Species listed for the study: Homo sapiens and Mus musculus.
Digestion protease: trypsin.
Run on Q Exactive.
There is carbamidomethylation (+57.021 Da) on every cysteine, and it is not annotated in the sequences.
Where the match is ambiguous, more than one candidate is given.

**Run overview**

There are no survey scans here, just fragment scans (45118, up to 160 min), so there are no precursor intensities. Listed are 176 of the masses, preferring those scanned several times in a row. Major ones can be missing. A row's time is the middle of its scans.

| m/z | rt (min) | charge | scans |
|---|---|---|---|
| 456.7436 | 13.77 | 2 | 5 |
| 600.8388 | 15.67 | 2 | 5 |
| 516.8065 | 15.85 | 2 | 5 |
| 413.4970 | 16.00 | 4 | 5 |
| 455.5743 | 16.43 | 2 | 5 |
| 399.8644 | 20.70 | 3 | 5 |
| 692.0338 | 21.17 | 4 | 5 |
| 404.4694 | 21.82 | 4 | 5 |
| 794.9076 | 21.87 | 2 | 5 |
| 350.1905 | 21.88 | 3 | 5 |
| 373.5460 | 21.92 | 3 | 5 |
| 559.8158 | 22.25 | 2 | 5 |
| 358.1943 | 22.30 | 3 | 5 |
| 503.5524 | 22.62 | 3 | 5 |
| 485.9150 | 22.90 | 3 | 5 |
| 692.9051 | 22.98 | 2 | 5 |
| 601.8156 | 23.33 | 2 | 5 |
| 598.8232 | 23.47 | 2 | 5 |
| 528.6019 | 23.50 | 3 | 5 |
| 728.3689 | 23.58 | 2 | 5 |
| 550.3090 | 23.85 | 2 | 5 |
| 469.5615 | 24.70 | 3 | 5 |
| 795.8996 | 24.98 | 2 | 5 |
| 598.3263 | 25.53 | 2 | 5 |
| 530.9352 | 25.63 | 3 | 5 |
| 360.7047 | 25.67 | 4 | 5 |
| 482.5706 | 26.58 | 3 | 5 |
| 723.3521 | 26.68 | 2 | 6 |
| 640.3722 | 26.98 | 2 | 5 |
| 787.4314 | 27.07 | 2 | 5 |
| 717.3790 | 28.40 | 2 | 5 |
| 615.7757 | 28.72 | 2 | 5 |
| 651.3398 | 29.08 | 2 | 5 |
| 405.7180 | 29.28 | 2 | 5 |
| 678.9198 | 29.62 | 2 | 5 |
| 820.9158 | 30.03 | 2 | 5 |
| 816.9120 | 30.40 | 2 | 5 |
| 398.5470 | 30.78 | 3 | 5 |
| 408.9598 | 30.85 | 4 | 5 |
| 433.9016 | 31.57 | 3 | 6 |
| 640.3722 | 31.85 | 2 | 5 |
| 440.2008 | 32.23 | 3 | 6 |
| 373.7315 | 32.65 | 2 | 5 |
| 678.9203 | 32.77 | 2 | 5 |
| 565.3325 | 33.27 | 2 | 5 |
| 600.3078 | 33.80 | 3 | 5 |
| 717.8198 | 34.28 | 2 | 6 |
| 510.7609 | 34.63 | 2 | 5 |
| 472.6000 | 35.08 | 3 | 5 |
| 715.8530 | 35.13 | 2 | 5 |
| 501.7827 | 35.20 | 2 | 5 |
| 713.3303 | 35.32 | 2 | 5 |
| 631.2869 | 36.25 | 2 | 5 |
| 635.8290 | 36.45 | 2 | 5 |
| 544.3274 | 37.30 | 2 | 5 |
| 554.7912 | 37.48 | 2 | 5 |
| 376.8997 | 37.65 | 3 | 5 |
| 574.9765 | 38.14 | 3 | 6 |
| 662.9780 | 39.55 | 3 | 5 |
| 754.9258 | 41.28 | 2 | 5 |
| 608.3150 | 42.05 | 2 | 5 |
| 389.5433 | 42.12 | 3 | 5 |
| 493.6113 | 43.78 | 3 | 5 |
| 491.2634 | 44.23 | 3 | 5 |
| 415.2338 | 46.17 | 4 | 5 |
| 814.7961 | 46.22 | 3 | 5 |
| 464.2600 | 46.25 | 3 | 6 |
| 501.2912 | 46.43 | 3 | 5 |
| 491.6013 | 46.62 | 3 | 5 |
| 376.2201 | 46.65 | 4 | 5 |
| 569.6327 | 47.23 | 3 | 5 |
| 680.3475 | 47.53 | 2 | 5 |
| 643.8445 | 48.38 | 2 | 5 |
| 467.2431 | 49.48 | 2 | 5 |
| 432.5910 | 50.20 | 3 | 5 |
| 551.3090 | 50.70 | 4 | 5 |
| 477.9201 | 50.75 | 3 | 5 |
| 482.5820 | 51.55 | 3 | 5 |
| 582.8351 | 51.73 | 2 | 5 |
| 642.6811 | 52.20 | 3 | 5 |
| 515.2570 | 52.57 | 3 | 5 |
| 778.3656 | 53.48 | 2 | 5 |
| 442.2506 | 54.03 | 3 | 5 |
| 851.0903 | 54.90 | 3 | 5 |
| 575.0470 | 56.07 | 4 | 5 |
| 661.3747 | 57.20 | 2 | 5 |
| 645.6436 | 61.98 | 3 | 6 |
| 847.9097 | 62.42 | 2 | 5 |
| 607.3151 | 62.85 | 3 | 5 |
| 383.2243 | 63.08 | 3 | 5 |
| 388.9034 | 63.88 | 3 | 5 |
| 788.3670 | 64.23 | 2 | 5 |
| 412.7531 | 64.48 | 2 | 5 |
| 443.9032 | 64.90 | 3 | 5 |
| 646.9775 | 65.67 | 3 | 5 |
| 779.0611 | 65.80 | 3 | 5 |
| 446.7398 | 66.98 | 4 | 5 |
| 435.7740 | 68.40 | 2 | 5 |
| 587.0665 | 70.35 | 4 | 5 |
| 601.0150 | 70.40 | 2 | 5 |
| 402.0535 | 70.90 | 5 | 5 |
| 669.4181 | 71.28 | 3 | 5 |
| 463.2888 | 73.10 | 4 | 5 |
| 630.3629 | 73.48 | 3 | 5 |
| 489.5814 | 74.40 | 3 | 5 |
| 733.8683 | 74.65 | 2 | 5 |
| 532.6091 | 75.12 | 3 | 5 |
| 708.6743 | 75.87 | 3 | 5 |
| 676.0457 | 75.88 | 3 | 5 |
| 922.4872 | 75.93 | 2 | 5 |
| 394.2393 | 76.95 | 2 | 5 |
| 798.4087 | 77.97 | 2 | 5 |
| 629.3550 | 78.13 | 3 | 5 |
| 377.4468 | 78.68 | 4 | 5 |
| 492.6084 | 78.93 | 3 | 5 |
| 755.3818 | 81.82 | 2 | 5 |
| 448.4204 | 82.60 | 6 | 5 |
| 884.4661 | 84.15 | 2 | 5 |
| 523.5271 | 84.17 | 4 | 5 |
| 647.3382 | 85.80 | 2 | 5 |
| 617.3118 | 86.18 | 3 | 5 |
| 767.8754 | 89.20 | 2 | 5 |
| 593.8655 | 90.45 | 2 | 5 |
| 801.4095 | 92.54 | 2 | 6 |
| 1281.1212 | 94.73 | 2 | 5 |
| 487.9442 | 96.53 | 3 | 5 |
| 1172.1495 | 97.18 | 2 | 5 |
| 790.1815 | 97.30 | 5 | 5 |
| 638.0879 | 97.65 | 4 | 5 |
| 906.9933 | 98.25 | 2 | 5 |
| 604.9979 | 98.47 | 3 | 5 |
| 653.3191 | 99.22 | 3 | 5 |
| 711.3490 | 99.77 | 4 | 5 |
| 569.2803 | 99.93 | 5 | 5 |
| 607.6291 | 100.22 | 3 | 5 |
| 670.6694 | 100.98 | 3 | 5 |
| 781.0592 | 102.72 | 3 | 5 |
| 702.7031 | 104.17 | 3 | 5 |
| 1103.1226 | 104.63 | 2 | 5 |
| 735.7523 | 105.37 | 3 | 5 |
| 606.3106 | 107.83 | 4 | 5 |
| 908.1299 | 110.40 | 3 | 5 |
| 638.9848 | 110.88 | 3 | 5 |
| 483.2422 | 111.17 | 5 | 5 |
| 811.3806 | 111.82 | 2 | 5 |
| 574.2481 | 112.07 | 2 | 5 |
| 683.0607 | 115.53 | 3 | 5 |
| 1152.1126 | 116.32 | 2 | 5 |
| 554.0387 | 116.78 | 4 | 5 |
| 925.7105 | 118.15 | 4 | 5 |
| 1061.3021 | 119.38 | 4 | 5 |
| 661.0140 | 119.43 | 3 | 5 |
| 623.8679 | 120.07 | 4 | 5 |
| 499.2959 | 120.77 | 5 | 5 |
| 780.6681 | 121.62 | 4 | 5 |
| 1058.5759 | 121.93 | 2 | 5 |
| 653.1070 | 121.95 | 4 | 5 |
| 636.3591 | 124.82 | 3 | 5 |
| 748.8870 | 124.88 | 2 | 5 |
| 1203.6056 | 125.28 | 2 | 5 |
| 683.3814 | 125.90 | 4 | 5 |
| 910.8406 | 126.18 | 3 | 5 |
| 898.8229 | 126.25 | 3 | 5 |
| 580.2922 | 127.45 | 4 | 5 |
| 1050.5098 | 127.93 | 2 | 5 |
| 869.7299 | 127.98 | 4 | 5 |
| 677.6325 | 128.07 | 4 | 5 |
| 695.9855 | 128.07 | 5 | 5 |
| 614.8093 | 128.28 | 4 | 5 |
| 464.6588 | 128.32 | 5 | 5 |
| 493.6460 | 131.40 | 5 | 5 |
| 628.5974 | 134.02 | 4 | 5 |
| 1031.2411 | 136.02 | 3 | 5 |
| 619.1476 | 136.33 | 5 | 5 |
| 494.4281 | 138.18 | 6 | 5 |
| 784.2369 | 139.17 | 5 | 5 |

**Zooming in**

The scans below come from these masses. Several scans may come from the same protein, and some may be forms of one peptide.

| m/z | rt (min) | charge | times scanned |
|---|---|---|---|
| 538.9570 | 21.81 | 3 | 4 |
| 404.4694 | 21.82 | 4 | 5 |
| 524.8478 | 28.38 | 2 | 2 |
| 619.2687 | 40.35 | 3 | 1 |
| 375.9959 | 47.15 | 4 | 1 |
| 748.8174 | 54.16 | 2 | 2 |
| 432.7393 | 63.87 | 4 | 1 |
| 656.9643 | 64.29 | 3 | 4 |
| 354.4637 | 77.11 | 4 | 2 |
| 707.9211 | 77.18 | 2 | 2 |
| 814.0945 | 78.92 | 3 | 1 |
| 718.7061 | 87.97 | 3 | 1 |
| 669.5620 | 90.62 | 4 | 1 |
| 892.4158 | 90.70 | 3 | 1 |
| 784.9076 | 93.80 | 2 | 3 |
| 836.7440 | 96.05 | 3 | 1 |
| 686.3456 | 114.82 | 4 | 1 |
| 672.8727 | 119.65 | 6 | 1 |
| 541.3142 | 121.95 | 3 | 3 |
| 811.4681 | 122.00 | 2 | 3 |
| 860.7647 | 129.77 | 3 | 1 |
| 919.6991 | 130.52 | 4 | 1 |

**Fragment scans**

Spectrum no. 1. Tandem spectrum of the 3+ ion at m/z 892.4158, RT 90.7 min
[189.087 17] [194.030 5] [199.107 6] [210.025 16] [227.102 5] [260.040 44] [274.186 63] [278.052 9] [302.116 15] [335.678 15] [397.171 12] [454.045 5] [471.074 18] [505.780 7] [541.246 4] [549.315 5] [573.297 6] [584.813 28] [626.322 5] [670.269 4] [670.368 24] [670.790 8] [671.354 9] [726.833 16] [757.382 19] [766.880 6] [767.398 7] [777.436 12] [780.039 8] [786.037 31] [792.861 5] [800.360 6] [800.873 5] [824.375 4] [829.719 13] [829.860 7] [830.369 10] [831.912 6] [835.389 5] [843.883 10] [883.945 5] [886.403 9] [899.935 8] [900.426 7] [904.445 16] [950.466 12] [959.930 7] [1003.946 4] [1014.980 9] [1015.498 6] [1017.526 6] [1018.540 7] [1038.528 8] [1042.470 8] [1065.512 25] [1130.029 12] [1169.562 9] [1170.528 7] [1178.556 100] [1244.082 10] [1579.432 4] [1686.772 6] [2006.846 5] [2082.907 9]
Peak annotations: {"y2": 274.186, "y5": 573.297, "y6^2": 335.678, "y7": 757.382, "y8": 904.445, "y9": 1017.526, "y13^2": 766.880, "y15^2": 899.935, "y16^2": 950.466, "y17^2": 1014.980, "y18^2": 1065.512, "y19^2": 1130.029, "y20^2": 1178.556, "y20^3": 786.037, "y21^2": 1244.082, "y21^3": 829.719, "b2": 189.087, "b14^2": 829.860, "b15^2": 886.403, "b16^2": 959.930, "y20-18^2": 1169.562, "b3-18": 302.116, "internal-PE-28": 199.107, "internal-PE": 227.102, "internal-PPSD": 397.171, "b14^2 M+1": 830.369}
Suggested sequence: STMPETETHERETELFSPPSDVR
Confidence: 0.99
Close rivals: none
Protein: tRNA (guanine(37)-N(1))-methyltransferase (TRMT5, Q32P41)

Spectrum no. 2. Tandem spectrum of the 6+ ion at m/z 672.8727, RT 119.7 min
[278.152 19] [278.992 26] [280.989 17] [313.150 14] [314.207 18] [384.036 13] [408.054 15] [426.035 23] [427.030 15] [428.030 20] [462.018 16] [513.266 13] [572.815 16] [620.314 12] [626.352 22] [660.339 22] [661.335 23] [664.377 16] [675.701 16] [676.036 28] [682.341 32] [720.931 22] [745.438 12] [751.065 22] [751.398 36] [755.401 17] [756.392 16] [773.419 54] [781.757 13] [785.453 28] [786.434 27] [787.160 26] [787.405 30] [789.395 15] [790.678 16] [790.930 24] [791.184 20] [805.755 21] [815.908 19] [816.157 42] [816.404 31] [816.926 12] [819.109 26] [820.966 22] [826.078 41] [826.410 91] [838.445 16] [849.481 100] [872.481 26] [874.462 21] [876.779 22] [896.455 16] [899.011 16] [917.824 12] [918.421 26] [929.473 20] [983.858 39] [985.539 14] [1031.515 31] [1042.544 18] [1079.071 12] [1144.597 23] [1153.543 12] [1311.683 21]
Peak annotations: {"y11^2": 664.377, "y12^2": 720.931, "y13^2": 785.453, "y14^2": 820.966, "y15^2": 849.481, "y16^2": 899.011, "y19^2": 1042.544, "y25^3": 874.462, "y28^3": 983.858, "b5": 513.266, "b6": 626.352, "b7": 773.419, "b8": 872.481, "b7-18": 755.401, "b7-17": 756.392, "b14-18^2": 745.438, "internal-PNT": 313.150, "internal-LTV": 314.207}
Suggested sequence: IPNTSLFVPLTVKPQGPSADGDVGAELTRPLDKNEVKK at M+1
Confidence: 0.85
Close rivals: none
Protein: ATP-dependent RNA helicase SUPV3L1, mitochondrial (SUPV3L1, Q8IYB8)

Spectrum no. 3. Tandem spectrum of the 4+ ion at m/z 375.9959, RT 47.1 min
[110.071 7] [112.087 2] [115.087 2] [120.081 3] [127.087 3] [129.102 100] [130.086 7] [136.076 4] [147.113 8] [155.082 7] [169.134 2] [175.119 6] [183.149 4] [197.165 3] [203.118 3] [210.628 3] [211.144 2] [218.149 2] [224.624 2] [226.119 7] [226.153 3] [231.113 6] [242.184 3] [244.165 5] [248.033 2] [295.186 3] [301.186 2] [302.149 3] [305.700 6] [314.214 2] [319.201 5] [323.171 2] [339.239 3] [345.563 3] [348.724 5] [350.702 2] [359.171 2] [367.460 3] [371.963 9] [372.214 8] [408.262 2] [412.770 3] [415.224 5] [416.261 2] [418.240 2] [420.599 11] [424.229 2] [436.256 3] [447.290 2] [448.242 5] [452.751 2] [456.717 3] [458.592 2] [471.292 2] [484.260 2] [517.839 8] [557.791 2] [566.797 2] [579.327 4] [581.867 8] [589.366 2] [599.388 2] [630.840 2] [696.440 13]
Peak annotations: {"y1": 147.113, "y2": 244.165, "y4": 471.292, "y5": 599.388, "y6": 696.440, "y6^2": 348.724, "y7^2": 412.770, "y9^2": 517.839, "y9^3": 345.563, "y11^2": 581.867, "y12^3": 420.599, "b2": 242.184, "b3": 339.239, "y1-18": 129.102, "y1-17": 130.086, "y2-18": 226.153, "internal-PGA": 226.119, "internal-PGAP": 323.171, "internal-PGAPL": 436.256}
Suggested sequence: LKPGAPLKPKLNPK
Confidence: 0.99
Close rivals: none
Protein: Filamin-B (FLNB, O75369)

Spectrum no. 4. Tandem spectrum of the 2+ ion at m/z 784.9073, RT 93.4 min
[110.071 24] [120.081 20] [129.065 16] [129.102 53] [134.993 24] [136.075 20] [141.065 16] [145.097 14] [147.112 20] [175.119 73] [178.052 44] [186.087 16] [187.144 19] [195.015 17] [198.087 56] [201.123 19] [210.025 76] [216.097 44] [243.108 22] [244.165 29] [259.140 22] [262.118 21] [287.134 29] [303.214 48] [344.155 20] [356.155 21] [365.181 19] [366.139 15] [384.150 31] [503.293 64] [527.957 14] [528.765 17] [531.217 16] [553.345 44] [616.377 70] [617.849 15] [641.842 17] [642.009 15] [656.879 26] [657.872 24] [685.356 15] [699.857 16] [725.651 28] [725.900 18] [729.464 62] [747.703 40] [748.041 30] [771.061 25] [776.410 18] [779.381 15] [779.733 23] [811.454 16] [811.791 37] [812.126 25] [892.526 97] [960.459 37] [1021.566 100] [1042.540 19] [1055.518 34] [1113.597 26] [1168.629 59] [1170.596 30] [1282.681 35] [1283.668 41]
Peak annotations: {"y1": 147.112, "y8": 1021.566, "y9": 1168.629, "b3": 344.155, "y1-18": 129.102, "b4-17": 384.150, "b5-17": 531.217, "precursor-17^2": 776.410, "imm. H": 110.071, "imm. F": 120.081}
Suggested sequence: QTNGFVQRHAPWK
Confidence: 0.90
Close rivals: none
Protein: Methionine--tRNA ligase, mitochondrial (MARS2, Q96GW9)

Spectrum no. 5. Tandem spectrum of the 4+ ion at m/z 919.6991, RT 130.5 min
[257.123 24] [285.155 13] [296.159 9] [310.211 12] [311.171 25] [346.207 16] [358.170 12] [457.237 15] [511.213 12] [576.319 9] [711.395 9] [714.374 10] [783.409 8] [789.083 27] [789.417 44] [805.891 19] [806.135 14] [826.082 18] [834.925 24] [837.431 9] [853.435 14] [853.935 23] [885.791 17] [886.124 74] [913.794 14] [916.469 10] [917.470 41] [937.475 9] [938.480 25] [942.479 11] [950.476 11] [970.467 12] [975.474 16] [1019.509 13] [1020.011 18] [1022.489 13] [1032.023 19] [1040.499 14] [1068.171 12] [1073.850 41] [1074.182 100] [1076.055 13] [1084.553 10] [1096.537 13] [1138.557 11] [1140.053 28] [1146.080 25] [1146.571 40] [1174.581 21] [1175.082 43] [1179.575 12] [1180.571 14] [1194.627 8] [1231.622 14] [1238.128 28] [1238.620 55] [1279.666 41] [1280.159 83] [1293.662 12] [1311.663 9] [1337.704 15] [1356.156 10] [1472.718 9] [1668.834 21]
Peak annotations: {"y7": 970.467, "y11": 1472.718, "y13": 1668.834, "y13^2": 834.925, "y16^2": 975.474, "y18^2": 1096.537, "y19^2": 1140.053, "y21^2": 1238.128, "y22^2": 1311.663, "y27^3": 1022.489, "y29^3": 1073.850, "b4": 457.237, "y20-18^2": 1180.571, "b3-18": 311.171, "y29^3 M+1": 1074.182, "y21^2 M+1": 1238.620}
Suggested sequence: VTQQPGPSGDSFPVSLESGHPVSWTKEENYIFR
Confidence: 0.90
Close rivals: none
Protein: Methionine--tRNA ligase, mitochondrial (MARS2, Q96GW9)

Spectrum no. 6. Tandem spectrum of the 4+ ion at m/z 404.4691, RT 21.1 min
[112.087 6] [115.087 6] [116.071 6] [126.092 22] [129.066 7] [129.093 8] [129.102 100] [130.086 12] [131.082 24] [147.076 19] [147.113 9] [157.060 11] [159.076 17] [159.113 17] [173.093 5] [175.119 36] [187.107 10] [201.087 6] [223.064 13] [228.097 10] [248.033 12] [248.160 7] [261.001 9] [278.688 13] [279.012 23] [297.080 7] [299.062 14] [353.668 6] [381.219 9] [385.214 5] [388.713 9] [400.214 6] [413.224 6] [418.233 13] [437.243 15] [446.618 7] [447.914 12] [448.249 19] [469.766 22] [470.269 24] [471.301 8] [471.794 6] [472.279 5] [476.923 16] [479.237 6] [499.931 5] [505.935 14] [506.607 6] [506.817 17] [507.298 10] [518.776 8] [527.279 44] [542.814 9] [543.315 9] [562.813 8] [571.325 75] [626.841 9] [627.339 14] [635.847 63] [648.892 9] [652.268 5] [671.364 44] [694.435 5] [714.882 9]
Peak annotations: {"y1": 175.119, "y4^2": 278.688, "y8^2": 507.298, "y9^2": 542.814, "y10^2": 571.325, "y10^3": 381.219, "y11^2": 635.847, "y12^2": 671.364, "y12^3": 447.914, "y13^2": 714.882, "y13^3": 476.923, "y14^3": 505.935, "b2": 187.107, "y10-17^2": 562.813, "y11-18^2": 626.841, "y11-17^2": 627.339, "a2": 159.113, "precursor-17^4": 400.214, "imm. R-17": 112.087, "y12^3 M+1": 448.249, "y9^2 M+1": 543.315}
Suggested sequence: VSSAEGAAKEEPKRR
Confidence: 0.99
Close rivals: none
Protein: Non-histone chromosomal protein HMG-14 (HMGN1, P05114)

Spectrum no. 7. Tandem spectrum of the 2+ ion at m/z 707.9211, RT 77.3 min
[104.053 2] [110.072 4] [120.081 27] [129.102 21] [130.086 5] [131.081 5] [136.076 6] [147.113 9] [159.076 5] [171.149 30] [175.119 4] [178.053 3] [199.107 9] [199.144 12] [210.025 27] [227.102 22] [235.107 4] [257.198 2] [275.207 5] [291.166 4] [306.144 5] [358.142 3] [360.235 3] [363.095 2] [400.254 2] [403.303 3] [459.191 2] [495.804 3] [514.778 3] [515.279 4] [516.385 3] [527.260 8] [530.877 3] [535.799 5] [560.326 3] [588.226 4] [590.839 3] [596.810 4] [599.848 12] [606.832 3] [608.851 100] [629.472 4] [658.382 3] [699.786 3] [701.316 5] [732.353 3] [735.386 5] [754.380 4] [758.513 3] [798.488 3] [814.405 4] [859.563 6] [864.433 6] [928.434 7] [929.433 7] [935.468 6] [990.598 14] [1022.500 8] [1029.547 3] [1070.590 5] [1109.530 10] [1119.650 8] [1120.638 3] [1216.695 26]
Peak annotations: {"y1": 147.113, "y2": 275.207, "y3": 403.303, "y4": 516.385, "y5": 629.472, "y6": 758.513, "y7": 859.563, "y8": 990.598, "y8^2": 495.804, "y9": 1119.650, "y9^2": 560.326, "y10": 1216.695, "y10^2": 608.851, "y11^2": 658.382, "b2": 199.144, "y1-18": 129.102, "y1-17": 130.086, "y2-18": 257.198, "y10-18^2": 599.848, "a2": 171.149, "internal-PE-28": 199.107, "internal-PE": 227.102, "internal-PEM": 358.142, "internal-PEMT": 459.191, "internal-PEMTEI": 701.316, "imm. M": 104.053}
Suggested sequence: VVPEMTEILKKK
Confidence: 0.99
Close rivals: none
Protein: Electron transfer flavoprotein subunit alpha, mitochondrial (ETFA, P13804)

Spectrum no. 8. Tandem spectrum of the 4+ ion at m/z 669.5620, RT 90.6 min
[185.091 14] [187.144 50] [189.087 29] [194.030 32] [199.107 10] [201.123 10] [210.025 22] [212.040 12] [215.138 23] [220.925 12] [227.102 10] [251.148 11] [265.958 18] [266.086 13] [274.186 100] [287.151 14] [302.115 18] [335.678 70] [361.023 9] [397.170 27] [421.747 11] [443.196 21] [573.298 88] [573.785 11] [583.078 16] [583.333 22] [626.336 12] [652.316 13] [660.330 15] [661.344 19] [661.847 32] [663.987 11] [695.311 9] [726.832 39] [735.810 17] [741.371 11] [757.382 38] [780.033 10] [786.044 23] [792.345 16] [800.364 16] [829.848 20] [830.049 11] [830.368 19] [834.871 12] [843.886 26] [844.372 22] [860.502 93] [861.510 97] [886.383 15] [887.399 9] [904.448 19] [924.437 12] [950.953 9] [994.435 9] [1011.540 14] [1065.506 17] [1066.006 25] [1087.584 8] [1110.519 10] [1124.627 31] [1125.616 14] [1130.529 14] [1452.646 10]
Same neutral mass as scan 1, in a different charge state and at about the same time. Shared peaks include that scan's b15^2, y2, y5, y6^2, y7, y8, y18^2 and y20^3.
Peak annotations: {"y2": 274.186, "y5": 573.298, "y5^2": 287.151, "y6^2": 335.678, "y7": 757.382, "y8": 904.448, "y10^2": 573.785, "y18^2": 1065.506, "y20^3": 786.044, "b2": 189.087, "b14^2": 829.848, "b15^2": 886.383, "b3-18": 302.115, "b17-18^2": 994.435, "internal-PPSD": 397.170, "y18^2 M+1": 1066.006}
Suggested sequence: STMPETETHERETELFSPPSDVR
Confidence: 0.90
Close rivals: none
Protein: tRNA (guanine(37)-N(1))-methyltransferase (TRMT5, Q32P41)

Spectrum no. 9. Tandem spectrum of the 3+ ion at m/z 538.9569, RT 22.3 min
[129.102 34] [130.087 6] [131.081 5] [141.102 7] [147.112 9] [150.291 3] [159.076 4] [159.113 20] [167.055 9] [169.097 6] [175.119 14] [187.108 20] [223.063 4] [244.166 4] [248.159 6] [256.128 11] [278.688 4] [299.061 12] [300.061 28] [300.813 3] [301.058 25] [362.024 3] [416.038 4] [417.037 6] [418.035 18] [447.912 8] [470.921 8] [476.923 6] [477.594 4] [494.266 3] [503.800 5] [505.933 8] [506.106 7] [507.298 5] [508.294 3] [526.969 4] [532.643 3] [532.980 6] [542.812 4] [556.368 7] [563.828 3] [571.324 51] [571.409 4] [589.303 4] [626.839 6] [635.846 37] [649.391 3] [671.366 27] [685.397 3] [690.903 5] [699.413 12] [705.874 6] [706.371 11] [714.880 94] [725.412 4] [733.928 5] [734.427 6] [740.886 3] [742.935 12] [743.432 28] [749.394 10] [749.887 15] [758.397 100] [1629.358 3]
The same neutral mass as scan 6, in a different charge state. Shared peaks include scan 6's y9^2, y10^2, y11^2, y12^2, y12^3, y13^2, y13^3 and y14^3.
Peak annotations: {"y1": 175.119, "y4": 556.368, "y4^2": 278.688, "y8^2": 507.298, "y9^2": 542.812, "y10^2": 571.324, "y11^2": 635.846, "y12^2": 671.366, "y12^3": 447.912, "y13^2": 714.880, "y13^3": 476.923, "y14^2": 758.397, "y14^3": 505.933, "b2": 187.108, "y11-18^2": 626.839, "y13-18^2": 705.874, "y13-17^2": 706.371, "y14-18^2": 749.394, "y14-17^2": 749.887, "b2-18": 169.097, "b3-18": 256.128, "a2": 159.113, "internal-SA-28": 131.081, "internal-SA": 159.076}
Suggested sequence: VSSAEGAAKEEPKRR
Confidence: 0.99
Close rivals: none
Protein: Non-histone chromosomal protein HMG-14 (HMGN1, P05114)

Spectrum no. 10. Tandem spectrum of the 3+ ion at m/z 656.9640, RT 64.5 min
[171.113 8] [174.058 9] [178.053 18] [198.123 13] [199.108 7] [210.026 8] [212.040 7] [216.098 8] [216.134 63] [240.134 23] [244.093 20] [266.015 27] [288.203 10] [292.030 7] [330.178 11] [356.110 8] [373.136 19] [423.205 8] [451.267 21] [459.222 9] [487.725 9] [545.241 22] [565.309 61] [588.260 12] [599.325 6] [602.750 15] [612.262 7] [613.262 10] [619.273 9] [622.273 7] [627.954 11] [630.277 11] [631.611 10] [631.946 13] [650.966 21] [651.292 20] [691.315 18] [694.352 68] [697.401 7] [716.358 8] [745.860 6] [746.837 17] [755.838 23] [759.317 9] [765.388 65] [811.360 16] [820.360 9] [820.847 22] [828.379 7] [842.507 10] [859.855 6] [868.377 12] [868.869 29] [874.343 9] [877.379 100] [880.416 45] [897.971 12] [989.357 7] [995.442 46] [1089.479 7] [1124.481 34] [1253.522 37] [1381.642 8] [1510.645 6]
Peak annotations: {"y2": 288.203, "y3": 451.267, "y4": 565.309, "y5": 694.352, "y6": 765.388, "y7": 880.416, "y8": 995.442, "y9": 1124.481, "y10": 1253.522, "y11^2": 691.315, "y12^2": 755.838, "y13^2": 820.360, "y14^2": 877.379, "y15^3": 627.954, "b2": 216.134, "b3": 330.178, "b4": 459.222, "b5": 588.260, "b6": 716.358, "b7^2": 423.205, "b8^2": 487.725, "b9": 1089.479, "b9^2": 545.241, "b10^2": 602.750, "y12-18^2": 746.837, "y13-18^2": 811.360, "y14-18^2": 868.377, "y14-17^2": 868.869, "b2-18": 198.123, "b2-17": 199.108, "b7-17": 828.379, "precursor-18^3": 650.966, "precursor-17^3": 651.292, "internal-NE-28": 216.098, "internal-NE": 244.093, "internal-NEE": 373.136}
Suggested sequence: SKNEEKEEDDAENYRL
Confidence: 0.99
Close rivals: none
Protein: Dimethyladenosine transferase 1, mitochondrial (TFB1M, Q8WVM0)

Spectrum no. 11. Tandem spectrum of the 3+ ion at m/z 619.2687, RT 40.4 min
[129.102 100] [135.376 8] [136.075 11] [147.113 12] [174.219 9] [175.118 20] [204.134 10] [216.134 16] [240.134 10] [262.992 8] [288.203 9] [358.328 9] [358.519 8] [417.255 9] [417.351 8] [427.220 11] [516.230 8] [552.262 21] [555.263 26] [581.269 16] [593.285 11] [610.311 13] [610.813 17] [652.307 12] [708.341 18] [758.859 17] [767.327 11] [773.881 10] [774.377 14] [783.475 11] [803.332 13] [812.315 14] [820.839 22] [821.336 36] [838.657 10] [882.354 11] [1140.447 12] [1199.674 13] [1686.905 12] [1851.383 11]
Relative to scan 10, this peptide measures about 113.09 Da lighter. Shared peaks include scan 10's b2. Shifted by that mass: that scan's y2 to 175.118 (y1 here), y5 to 581.269 (y4 here), y6 to 652.307 (y5 here), y7 to 767.327 (y6 here), y8 to 882.354 (y7 here).
Peak annotations: {"y1": 175.118, "y4": 581.269, "y5": 652.307, "y6": 767.327, "y7": 882.354, "y9": 1140.447, "y13^2": 820.839, "b2": 216.134, "y13-17^2": 812.315, "internal-EEKE": 516.230, "imm. Y": 136.075, "y13^2 M+1": 821.336}
Suggested sequence: SKNEEKEEDDAENYR
Confidence: 0.99
Close rivals: none
Protein: Dimethyladenosine transferase 1, mitochondrial (TFB1M, Q8WVM0)

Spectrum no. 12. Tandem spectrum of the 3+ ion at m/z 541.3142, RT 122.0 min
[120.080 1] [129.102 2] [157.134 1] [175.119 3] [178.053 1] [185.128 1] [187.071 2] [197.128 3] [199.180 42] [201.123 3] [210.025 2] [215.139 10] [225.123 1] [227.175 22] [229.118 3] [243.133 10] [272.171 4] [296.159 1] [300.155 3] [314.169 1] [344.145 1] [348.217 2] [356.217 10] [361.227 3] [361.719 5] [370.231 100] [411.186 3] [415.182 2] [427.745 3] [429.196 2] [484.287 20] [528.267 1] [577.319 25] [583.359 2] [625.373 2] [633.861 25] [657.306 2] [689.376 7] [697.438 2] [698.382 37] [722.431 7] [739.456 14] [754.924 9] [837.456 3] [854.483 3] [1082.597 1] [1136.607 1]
Peak annotations: {"y1": 175.119, "y2": 272.171, "y6": 739.456, "y6^2": 370.231, "y7": 854.483, "y7^2": 427.745, "y8^2": 484.287, "y9": 1082.597, "y10^2": 577.319, "y11^2": 633.861, "y12^2": 698.382, "y13^2": 754.924, "b2": 227.175, "b3": 356.217, "y5-17": 625.373, "y6-17": 722.431, "y6-18^2": 361.227, "y6-17^2": 361.719, "y7-17": 837.456, "y10-17": 1136.607, "y12-18^2": 689.376, "a2": 199.180, "internal-LA-28": 157.134, "internal-LA": 185.128, "internal-AD": 187.071, "internal-TL-18": 197.128, "internal-DI-28": 201.123, "internal-TL": 215.139, "internal-LE-18": 225.123, "internal-DI": 229.118, "internal-LE": 243.133, "internal-ELA-18": 296.159, "internal-LAD": 300.155, "internal-ELA": 314.169, "internal-DID": 344.145, "internal-ADID": 415.182, "internal-ELAD": 429.196}
Suggested sequence: LLELADIDPTLRPR
Confidence: 0.99
Close rivals: none
Protein: Dimethyladenosine transferase 1, mitochondrial (TFB1M, Q8WVM0)

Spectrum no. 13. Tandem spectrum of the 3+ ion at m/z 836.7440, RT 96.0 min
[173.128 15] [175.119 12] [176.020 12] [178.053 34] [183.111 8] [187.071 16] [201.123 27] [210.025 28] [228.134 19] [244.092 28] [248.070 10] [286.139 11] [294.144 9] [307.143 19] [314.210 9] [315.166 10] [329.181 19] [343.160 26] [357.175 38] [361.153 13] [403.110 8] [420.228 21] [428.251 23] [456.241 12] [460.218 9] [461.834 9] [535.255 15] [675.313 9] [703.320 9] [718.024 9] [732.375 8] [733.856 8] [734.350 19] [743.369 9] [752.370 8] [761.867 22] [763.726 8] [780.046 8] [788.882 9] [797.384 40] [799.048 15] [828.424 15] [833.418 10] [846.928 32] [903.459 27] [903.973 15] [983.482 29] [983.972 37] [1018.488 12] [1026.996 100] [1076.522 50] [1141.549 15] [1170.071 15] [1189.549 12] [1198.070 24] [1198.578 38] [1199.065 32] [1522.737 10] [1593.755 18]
Peak annotations: {"y2": 307.143, "y3": 420.228, "y4": 535.255, "y6": 734.350, "y7": 833.418, "y9": 1076.522, "y13": 1522.737, "y13^2": 761.867, "y14": 1593.755, "y14^2": 797.384, "y15^2": 846.928, "y16^2": 903.459, "y17^2": 983.482, "y18^2": 1026.996, "y21^3": 780.046, "y22^2": 1198.070, "y22^3": 799.048, "b3": 228.134, "b4": 357.175, "b5": 456.241, "b7": 703.320, "y14-17^2": 788.882, "y18-17^2": 1018.488, "y22-17^2": 1189.549, "a4": 329.181, "a5": 428.251, "a7": 675.313, "internal-GE": 187.071, "internal-QD": 244.092, "internal-SC": 248.070, "internal-GEV": 286.139, "internal-GGEV": 343.160, "internal-SCL": 361.153, "internal-VSCL": 460.218, "y22^2 M+1": 1198.578}
Suggested sequence: LGGEVSCLVAGTKCDKVAQDLCK
Confidence: 0.99
Close rivals: none
Protein: Electron transfer flavoprotein subunit alpha, mitochondrial (ETFA, P13804)

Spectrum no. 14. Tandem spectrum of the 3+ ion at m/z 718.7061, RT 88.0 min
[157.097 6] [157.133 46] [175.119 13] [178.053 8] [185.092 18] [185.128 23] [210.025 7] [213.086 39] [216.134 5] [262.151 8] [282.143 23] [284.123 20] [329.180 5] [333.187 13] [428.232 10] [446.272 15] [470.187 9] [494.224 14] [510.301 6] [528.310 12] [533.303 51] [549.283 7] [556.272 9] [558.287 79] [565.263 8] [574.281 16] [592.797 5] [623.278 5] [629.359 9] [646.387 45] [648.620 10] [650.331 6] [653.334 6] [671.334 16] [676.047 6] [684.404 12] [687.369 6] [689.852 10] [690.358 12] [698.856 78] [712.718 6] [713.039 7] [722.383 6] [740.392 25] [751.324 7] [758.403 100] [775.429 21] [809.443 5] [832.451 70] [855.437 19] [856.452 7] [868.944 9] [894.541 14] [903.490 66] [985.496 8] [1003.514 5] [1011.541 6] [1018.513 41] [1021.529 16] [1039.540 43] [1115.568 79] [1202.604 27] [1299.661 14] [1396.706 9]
Peak annotations: {"y1": 175.119, "y2": 262.151, "y3": 333.187, "y4": 446.272, "y5": 533.303, "y6": 646.387, "y7": 775.429, "y8": 832.451, "y9": 903.490, "y10": 1018.513, "y11": 1115.568, "y11^2": 558.287, "y12": 1202.604, "y13": 1299.661, "y13^2": 650.331, "y14": 1396.706, "y14^2": 698.856, "y20^2": 985.496, "b2": 185.128, "b4": 329.180, "b6": 528.310, "b7": 629.359, "b8": 758.403, "b9^2": 428.232, "b11": 1039.540, "y11-18^2": 549.283, "y12-18^2": 592.797, "y14-18^2": 689.852, "b6-18": 510.301, "b8-18": 740.392, "b11-18": 1021.529, "a2": 157.133, "a11": 1011.541, "internal-PS-28": 157.097, "internal-PS": 185.092, "internal-PD": 213.086, "internal-SK": 216.134, "internal-PPS": 282.143, "internal-PDA": 284.123, "internal-PDAGE": 470.187, "internal-PPSPD": 494.224, "internal-PPSPDA": 565.263, "y14-18^2 M+1": 690.358}
Suggested sequence: ALGSKATEPPSPDAGELSLASR
Confidence: 0.99
Close rivals: none
Protein: ATP-dependent RNA helicase SUPV3L1, mitochondrial (SUPV3L1, Q8IYB8)

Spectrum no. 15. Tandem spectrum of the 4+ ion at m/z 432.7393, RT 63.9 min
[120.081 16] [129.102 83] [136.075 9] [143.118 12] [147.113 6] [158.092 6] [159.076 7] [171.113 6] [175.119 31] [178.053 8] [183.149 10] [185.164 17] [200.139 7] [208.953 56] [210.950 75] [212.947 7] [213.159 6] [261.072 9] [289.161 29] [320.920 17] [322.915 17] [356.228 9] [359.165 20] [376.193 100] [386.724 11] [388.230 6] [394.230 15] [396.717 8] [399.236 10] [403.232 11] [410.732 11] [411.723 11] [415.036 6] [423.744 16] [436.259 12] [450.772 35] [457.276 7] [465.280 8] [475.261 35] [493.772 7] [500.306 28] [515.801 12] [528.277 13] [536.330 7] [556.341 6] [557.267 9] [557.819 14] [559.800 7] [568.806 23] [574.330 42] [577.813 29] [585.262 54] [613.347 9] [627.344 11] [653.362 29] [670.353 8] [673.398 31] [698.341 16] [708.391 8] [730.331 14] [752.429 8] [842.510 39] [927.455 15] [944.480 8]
Peak annotations: {"y1": 175.119, "y3": 289.161, "y4": 376.193, "y5": 475.261, "y6": 574.330, "y7": 673.398, "y10^2": 465.280, "y11^2": 515.801, "b3": 359.165, "b5": 585.262, "b6": 698.341, "b9": 927.455, "b10^2": 528.277, "b11^2": 577.813, "b12^2": 627.344, "y1-17": 158.092, "b11-18^2": 568.806, "a5": 557.267, "a6": 670.353, "internal-GAKV": 356.228}
Suggested sequence: SDRPELTGAKVVVSGGR
Confidence: 0.99
Close rivals: none
Protein: Electron transfer flavoprotein subunit alpha, mitochondrial (ETFA, P13804)

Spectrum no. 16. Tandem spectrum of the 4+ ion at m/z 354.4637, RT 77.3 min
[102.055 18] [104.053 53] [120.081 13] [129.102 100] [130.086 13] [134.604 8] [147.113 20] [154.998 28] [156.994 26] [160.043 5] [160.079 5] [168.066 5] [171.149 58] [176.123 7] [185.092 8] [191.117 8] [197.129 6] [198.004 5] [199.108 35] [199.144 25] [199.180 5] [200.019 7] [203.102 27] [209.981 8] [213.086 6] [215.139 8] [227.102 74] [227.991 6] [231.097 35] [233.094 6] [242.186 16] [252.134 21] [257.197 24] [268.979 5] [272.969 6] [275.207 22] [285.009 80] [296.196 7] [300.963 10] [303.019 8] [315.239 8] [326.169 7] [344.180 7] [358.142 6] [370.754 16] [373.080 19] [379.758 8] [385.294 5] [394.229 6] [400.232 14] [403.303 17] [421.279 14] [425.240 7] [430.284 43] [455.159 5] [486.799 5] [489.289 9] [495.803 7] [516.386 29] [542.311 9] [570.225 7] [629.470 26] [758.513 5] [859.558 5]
The same neutral mass as scan 7, at another charge and at about the same time. The peaks in common include that scan's y1, y2, y3, y4, y5, y6, y7 and y8^2.
Peak annotations: {"y1": 147.113, "y2": 275.207, "y3": 403.303, "y4": 516.386, "y5": 629.470, "y5^2": 315.239, "y6": 758.513, "y6^2": 379.758, "y7": 859.558, "y7^2": 430.284, "y8^2": 495.803, "b2": 199.144, "b3": 296.196, "b4": 425.240, "y1-18": 129.102, "y1-17": 130.086, "y2-18": 257.197, "y3-18": 385.294, "y6-18^2": 370.754, "y7-18^2": 421.279, "y8-18^2": 486.799, "a2": 171.149, "internal-VPE": 326.169, "internal-TEI": 344.180, "internal-PEM": 358.142, "imm. E": 102.055, "imm. M": 104.053}
Suggested sequence: VVPEMTEILKKK
Confidence: 0.99
Close rivals: none
Protein: Electron transfer flavoprotein subunit alpha, mitochondrial (ETFA, P13804)

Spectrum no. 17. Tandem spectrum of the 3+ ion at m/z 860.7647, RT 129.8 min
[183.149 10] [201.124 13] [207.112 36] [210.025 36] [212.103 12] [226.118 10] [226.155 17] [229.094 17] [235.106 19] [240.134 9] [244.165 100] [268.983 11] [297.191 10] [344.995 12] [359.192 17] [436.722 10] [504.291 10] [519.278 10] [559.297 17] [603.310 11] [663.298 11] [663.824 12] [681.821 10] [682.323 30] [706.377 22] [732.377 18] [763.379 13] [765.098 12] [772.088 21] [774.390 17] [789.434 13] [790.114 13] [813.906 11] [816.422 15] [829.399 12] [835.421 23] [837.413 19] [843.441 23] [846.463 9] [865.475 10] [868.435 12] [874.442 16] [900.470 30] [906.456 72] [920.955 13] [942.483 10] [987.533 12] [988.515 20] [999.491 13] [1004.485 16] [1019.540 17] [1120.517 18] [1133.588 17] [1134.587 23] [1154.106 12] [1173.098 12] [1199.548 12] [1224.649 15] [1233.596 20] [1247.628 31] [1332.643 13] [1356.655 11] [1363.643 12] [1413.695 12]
Peak annotations: {"y2": 244.165, "y3": 359.192, "y6": 706.377, "y7": 835.421, "y8": 906.456, "y9": 1019.540, "y10": 1133.588, "y11": 1247.628, "y22^2": 1173.098, "b2": 235.106, "b6": 559.297, "b8": 816.422, "b11": 1120.517, "b12": 1233.596, "b13": 1332.643, "b16^2": 837.413, "y2-18": 226.155, "b10-18": 942.483, "a2": 207.112, "internal-TV": 201.124, "internal-GPG": 212.103, "internal-NN": 229.094, "y10 M+1": 1134.587}
Suggested sequence: AYGPGLEKSGCIVNNLAEFTVDPK at M+1
Confidence: 0.99
Close rivals: none
Protein: Filamin-B (FLNB, O75369)

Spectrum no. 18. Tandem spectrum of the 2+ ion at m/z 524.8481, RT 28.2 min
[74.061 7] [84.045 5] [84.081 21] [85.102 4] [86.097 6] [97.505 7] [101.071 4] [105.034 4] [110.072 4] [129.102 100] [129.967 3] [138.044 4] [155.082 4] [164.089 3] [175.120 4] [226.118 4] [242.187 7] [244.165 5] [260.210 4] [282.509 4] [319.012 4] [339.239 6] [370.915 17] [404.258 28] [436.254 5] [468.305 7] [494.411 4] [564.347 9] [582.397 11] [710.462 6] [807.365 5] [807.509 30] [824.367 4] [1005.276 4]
Relative to scan 3, the neutral mass is about 452.27 Da lighter. Recurring here: scan 3's b2, b3 and y2.
Peak annotations: {"y2": 244.165, "y5": 582.397, "y7": 710.462, "y8": 807.509, "y8^2": 404.258, "y9^2": 468.305, "b2": 242.187, "b3": 339.239, "b6": 564.347, "y1-18": 129.102, "internal-PGA": 226.118, "internal-PGAPL": 436.254, "imm. K-17": 84.081, "imm. L/I": 86.097}
Suggested sequence: LKPGAPLKPK
Confidence: 0.99
Close rivals: none
Protein: Filamin-B (FLNB, O75369)

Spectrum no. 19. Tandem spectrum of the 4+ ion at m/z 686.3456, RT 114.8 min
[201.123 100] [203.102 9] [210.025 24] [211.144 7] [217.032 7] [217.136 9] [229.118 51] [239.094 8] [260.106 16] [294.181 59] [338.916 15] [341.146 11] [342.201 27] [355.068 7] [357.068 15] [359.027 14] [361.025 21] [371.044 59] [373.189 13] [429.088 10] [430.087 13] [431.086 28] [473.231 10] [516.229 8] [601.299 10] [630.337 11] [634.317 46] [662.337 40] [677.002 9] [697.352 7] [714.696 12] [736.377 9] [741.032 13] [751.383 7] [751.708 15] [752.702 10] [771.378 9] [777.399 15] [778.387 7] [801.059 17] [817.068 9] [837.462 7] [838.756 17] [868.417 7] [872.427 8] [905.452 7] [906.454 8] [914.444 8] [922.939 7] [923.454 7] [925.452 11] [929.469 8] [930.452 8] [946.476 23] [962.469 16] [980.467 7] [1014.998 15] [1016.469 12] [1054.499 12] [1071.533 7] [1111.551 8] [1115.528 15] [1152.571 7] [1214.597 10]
Peak annotations: {"y2": 294.181, "y5": 634.317, "y6": 771.378, "y8": 1016.469, "y9": 1115.528, "y10": 1214.597, "y12^2": 736.377, "y17^2": 1014.998, "y17^3": 677.002, "y18^2": 1071.533, "y18^3": 714.696, "y20^3": 801.059, "y21^3": 838.756, "b2": 229.118, "b3": 342.201, "b5": 601.299, "b21^3": 817.068, "b6-17": 697.352, "a2": 201.123, "internal-MQ": 260.106, "internal-PQD": 341.146, "internal-LMQ": 373.189}
Suggested sequence: DILMQIGKQEDEKVVNMHPQDFK
Confidence: 0.99
Close rivals: none
Protein: Dimethyladenosine transferase 2, mitochondrial (TFB2M, Q9H5Q4)

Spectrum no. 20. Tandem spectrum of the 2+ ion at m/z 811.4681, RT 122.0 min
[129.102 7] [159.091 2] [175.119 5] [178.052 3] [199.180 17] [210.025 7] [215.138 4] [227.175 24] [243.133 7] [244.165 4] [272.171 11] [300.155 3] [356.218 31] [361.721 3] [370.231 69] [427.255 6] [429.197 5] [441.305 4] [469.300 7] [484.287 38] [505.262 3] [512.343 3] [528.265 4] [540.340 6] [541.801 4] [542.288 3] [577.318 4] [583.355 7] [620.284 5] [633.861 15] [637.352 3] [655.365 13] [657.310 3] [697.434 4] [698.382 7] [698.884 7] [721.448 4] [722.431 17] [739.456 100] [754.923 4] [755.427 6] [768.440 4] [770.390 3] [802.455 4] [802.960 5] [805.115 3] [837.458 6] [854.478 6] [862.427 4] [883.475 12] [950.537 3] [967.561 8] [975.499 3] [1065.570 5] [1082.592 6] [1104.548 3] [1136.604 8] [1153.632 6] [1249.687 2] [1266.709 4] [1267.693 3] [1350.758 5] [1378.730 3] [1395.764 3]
The same neutral mass as scan 12, at another charge and at about the same time. Shared peaks include scan 12's y6, y7, y8^2, y9, y10^2, y11^2, y12^2 and y13^2.
Peak annotations: {"y1": 175.119, "y2": 272.171, "y6": 739.456, "y7": 854.478, "y8": 967.561, "y8^2": 484.287, "y9": 1082.592, "y9^2": 541.801, "y10": 1153.632, "y10^2": 577.318, "y11": 1266.709, "y11^2": 633.861, "y12": 1395.764, "y12^2": 698.382, "y13^2": 754.923, "b2": 227.175, "b3": 356.218, "b4": 469.300, "b5": 540.340, "b6": 655.365, "b8": 883.475, "b12": 1350.758, "y6-18": 721.448, "y6-17": 722.431, "y7-17": 837.458, "y8-17": 950.537, "y9-17": 1065.570, "y10-17": 1136.604, "y11-17": 1249.687, "y12-17": 1378.730, "b6-18": 637.352, "a2": 199.180, "a4": 441.305, "a5": 512.343, "precursor-18^2": 802.455, "precursor-17^2": 802.960, "internal-TL": 215.138, "internal-LE": 243.133, "internal-LAD": 300.155, "internal-LELA": 427.255, "internal-ELAD": 429.197, "y12^2 M+1": 698.884, "y13^2 M+1": 755.427}
Suggested sequence: LLELADIDPTLRPR
Confidence: 0.99
Close rivals: none
Protein: Dimethyladenosine transferase 1, mitochondrial (TFB1M, Q8WVM0)

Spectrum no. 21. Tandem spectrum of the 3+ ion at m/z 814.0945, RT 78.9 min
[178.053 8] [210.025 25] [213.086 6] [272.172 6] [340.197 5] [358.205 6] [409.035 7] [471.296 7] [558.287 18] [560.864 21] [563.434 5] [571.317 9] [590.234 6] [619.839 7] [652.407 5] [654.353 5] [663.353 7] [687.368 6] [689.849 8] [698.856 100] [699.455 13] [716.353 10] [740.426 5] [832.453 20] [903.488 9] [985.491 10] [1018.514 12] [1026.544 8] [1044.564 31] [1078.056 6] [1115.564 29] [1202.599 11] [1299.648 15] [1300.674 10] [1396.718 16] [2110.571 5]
Compared with scan 14, the neutral mass is about 286.17 Da heavier. Recurring here: that scan's y10, y11, y11^2, y12, y13, y14, y14^2 and y20^2. Moved by the same mass, divided by the ion's charge: that scan's b2 to 471.296 (b5 here), b8 to 1044.564 (b11 here), b9^2 to 571.317 (b12^2 here).
Peak annotations: {"y8": 832.453, "y9": 903.488, "y10": 1018.514, "y11": 1115.564, "y11^2": 558.287, "y12": 1202.599, "y13": 1299.648, "y14": 1396.718, "y14^2": 698.856, "y20^2": 985.491, "b4": 358.205, "b5": 471.296, "b11": 1044.564, "b12^2": 571.317, "b13^2": 619.839, "b14^2": 663.353, "y14-18^2": 689.849, "b4-18": 340.197, "b11-18": 1026.544, "b14-18^2": 654.353, "internal-PD": 213.086}
Suggested sequence: GTKALGSKATEPPSPDAGELSLASR
Confidence: 0.90
Close rivals: none
Protein: ATP-dependent RNA helicase SUPV3L1, mitochondrial (SUPV3L1, Q8IYB8)

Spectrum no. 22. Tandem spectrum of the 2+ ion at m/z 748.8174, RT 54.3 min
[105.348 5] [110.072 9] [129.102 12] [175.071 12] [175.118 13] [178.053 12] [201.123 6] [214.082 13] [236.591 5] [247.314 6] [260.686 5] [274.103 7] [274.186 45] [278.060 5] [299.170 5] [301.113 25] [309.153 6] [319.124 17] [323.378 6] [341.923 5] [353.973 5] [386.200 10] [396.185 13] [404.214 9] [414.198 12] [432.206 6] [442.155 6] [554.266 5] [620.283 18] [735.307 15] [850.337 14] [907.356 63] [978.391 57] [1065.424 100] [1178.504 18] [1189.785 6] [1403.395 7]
Peak annotations: {"y1": 175.118, "y2": 274.186, "y5": 620.283, "y6": 735.307, "y7": 850.337, "y8": 907.356, "y9": 978.391, "y10": 1065.424, "y11": 1178.504, "b2": 175.071, "b4": 319.124, "b5": 432.206, "b3-18": 214.082, "b4-18": 301.113, "b5-18": 414.198, "a5": 404.214, "internal-SL": 201.123}
Suggested sequence: SSGSLSAGDDACDVR
Confidence: 0.99
Close rivals: none
Protein: Methionine--tRNA ligase, mitochondrial (MARS2, Q96GW9)

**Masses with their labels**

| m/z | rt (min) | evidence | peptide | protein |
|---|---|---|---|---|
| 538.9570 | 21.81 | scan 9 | VSSAEGAAKEEPKRR | HMGN1 |
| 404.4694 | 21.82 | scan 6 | VSSAEGAAKEEPKRR | HMGN1 |
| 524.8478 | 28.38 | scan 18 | LKPGAPLKPK | FLNB |
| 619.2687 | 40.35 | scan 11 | SKNEEKEEDDAENYR | TFB1M |
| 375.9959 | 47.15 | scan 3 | LKPGAPLKPKLNPK | FLNB |
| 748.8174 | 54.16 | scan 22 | SSGSLSAGDDACDVR | MARS2 |
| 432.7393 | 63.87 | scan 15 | SDRPELTGAKVVVSGGR | ETFA |
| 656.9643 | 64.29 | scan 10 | SKNEEKEEDDAENYRL | TFB1M |
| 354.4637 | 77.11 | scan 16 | VVPEMTEILKKK | ETFA |
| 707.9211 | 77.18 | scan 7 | VVPEMTEILKKK | ETFA |
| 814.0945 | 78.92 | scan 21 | GTKALGSKATEPPSPDAGELSLASR | SUPV3L1 |
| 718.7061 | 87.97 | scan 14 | ALGSKATEPPSPDAGELSLASR | SUPV3L1 |
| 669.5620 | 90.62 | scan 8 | STMPETETHERETELFSPPSDVR | TRMT5 |
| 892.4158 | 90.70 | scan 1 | STMPETETHERETELFSPPSDVR | TRMT5 |
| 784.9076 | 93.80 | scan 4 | QTNGFVQRHAPWK | MARS2 |
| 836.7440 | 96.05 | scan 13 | LGGEVSCLVAGTKCDKVAQDLCK | ETFA |
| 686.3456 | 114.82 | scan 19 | DILMQIGKQEDEKVVNMHPQDFK | TFB2M |
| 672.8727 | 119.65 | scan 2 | IPNTSLFVPLTVKPQGPSADGDVGAELTRPLDKNEVKK at M+1 | SUPV3L1 |
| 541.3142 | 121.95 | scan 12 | LLELADIDPTLRPR | TFB1M |
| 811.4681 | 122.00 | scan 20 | LLELADIDPTLRPR | TFB1M |
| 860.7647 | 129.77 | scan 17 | AYGPGLEKSGCIVNNLAEFTVDPK at M+1 | FLNB |
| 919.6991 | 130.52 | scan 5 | VTQQPGPSGDSFPVSLESGHPVSWTKEENYIFR | MARS2 |

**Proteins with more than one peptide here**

- Scans 2, 14 and 21: 3 peptides of ATP-dependent RNA helicase SUPV3L1, mitochondrial (SUPV3L1, Q8IYB8). These scans cover residues 58-95 and 712-736 of its 786 residues.
- Scans 3, 17 and 18: 3 peptides of Filamin-B (FLNB, O75369). These scans cover residues 242-255 and 650-673 of its 2602 residues.
- Scans 4, 5 and 22: 3 peptides of Methionine--tRNA ligase, mitochondrial (MARS2, Q96GW9). These scans cover residues 30-44, 182-214 and 482-494 of its 593 residues.
- Scans 7, 13, 15 and 16: 3 peptides of Electron transfer flavoprotein subunit alpha, mitochondrial (ETFA, P13804). These scans cover residues 47-69, 207-223 and 322-333 of its 333 residues.
- Scans 10, 11, 12 and 20: 3 peptides of Dimethyladenosine transferase 1, mitochondrial (TFB1M, Q8WVM0). These scans cover residues 280-293 and 331-346 of its 346 residues.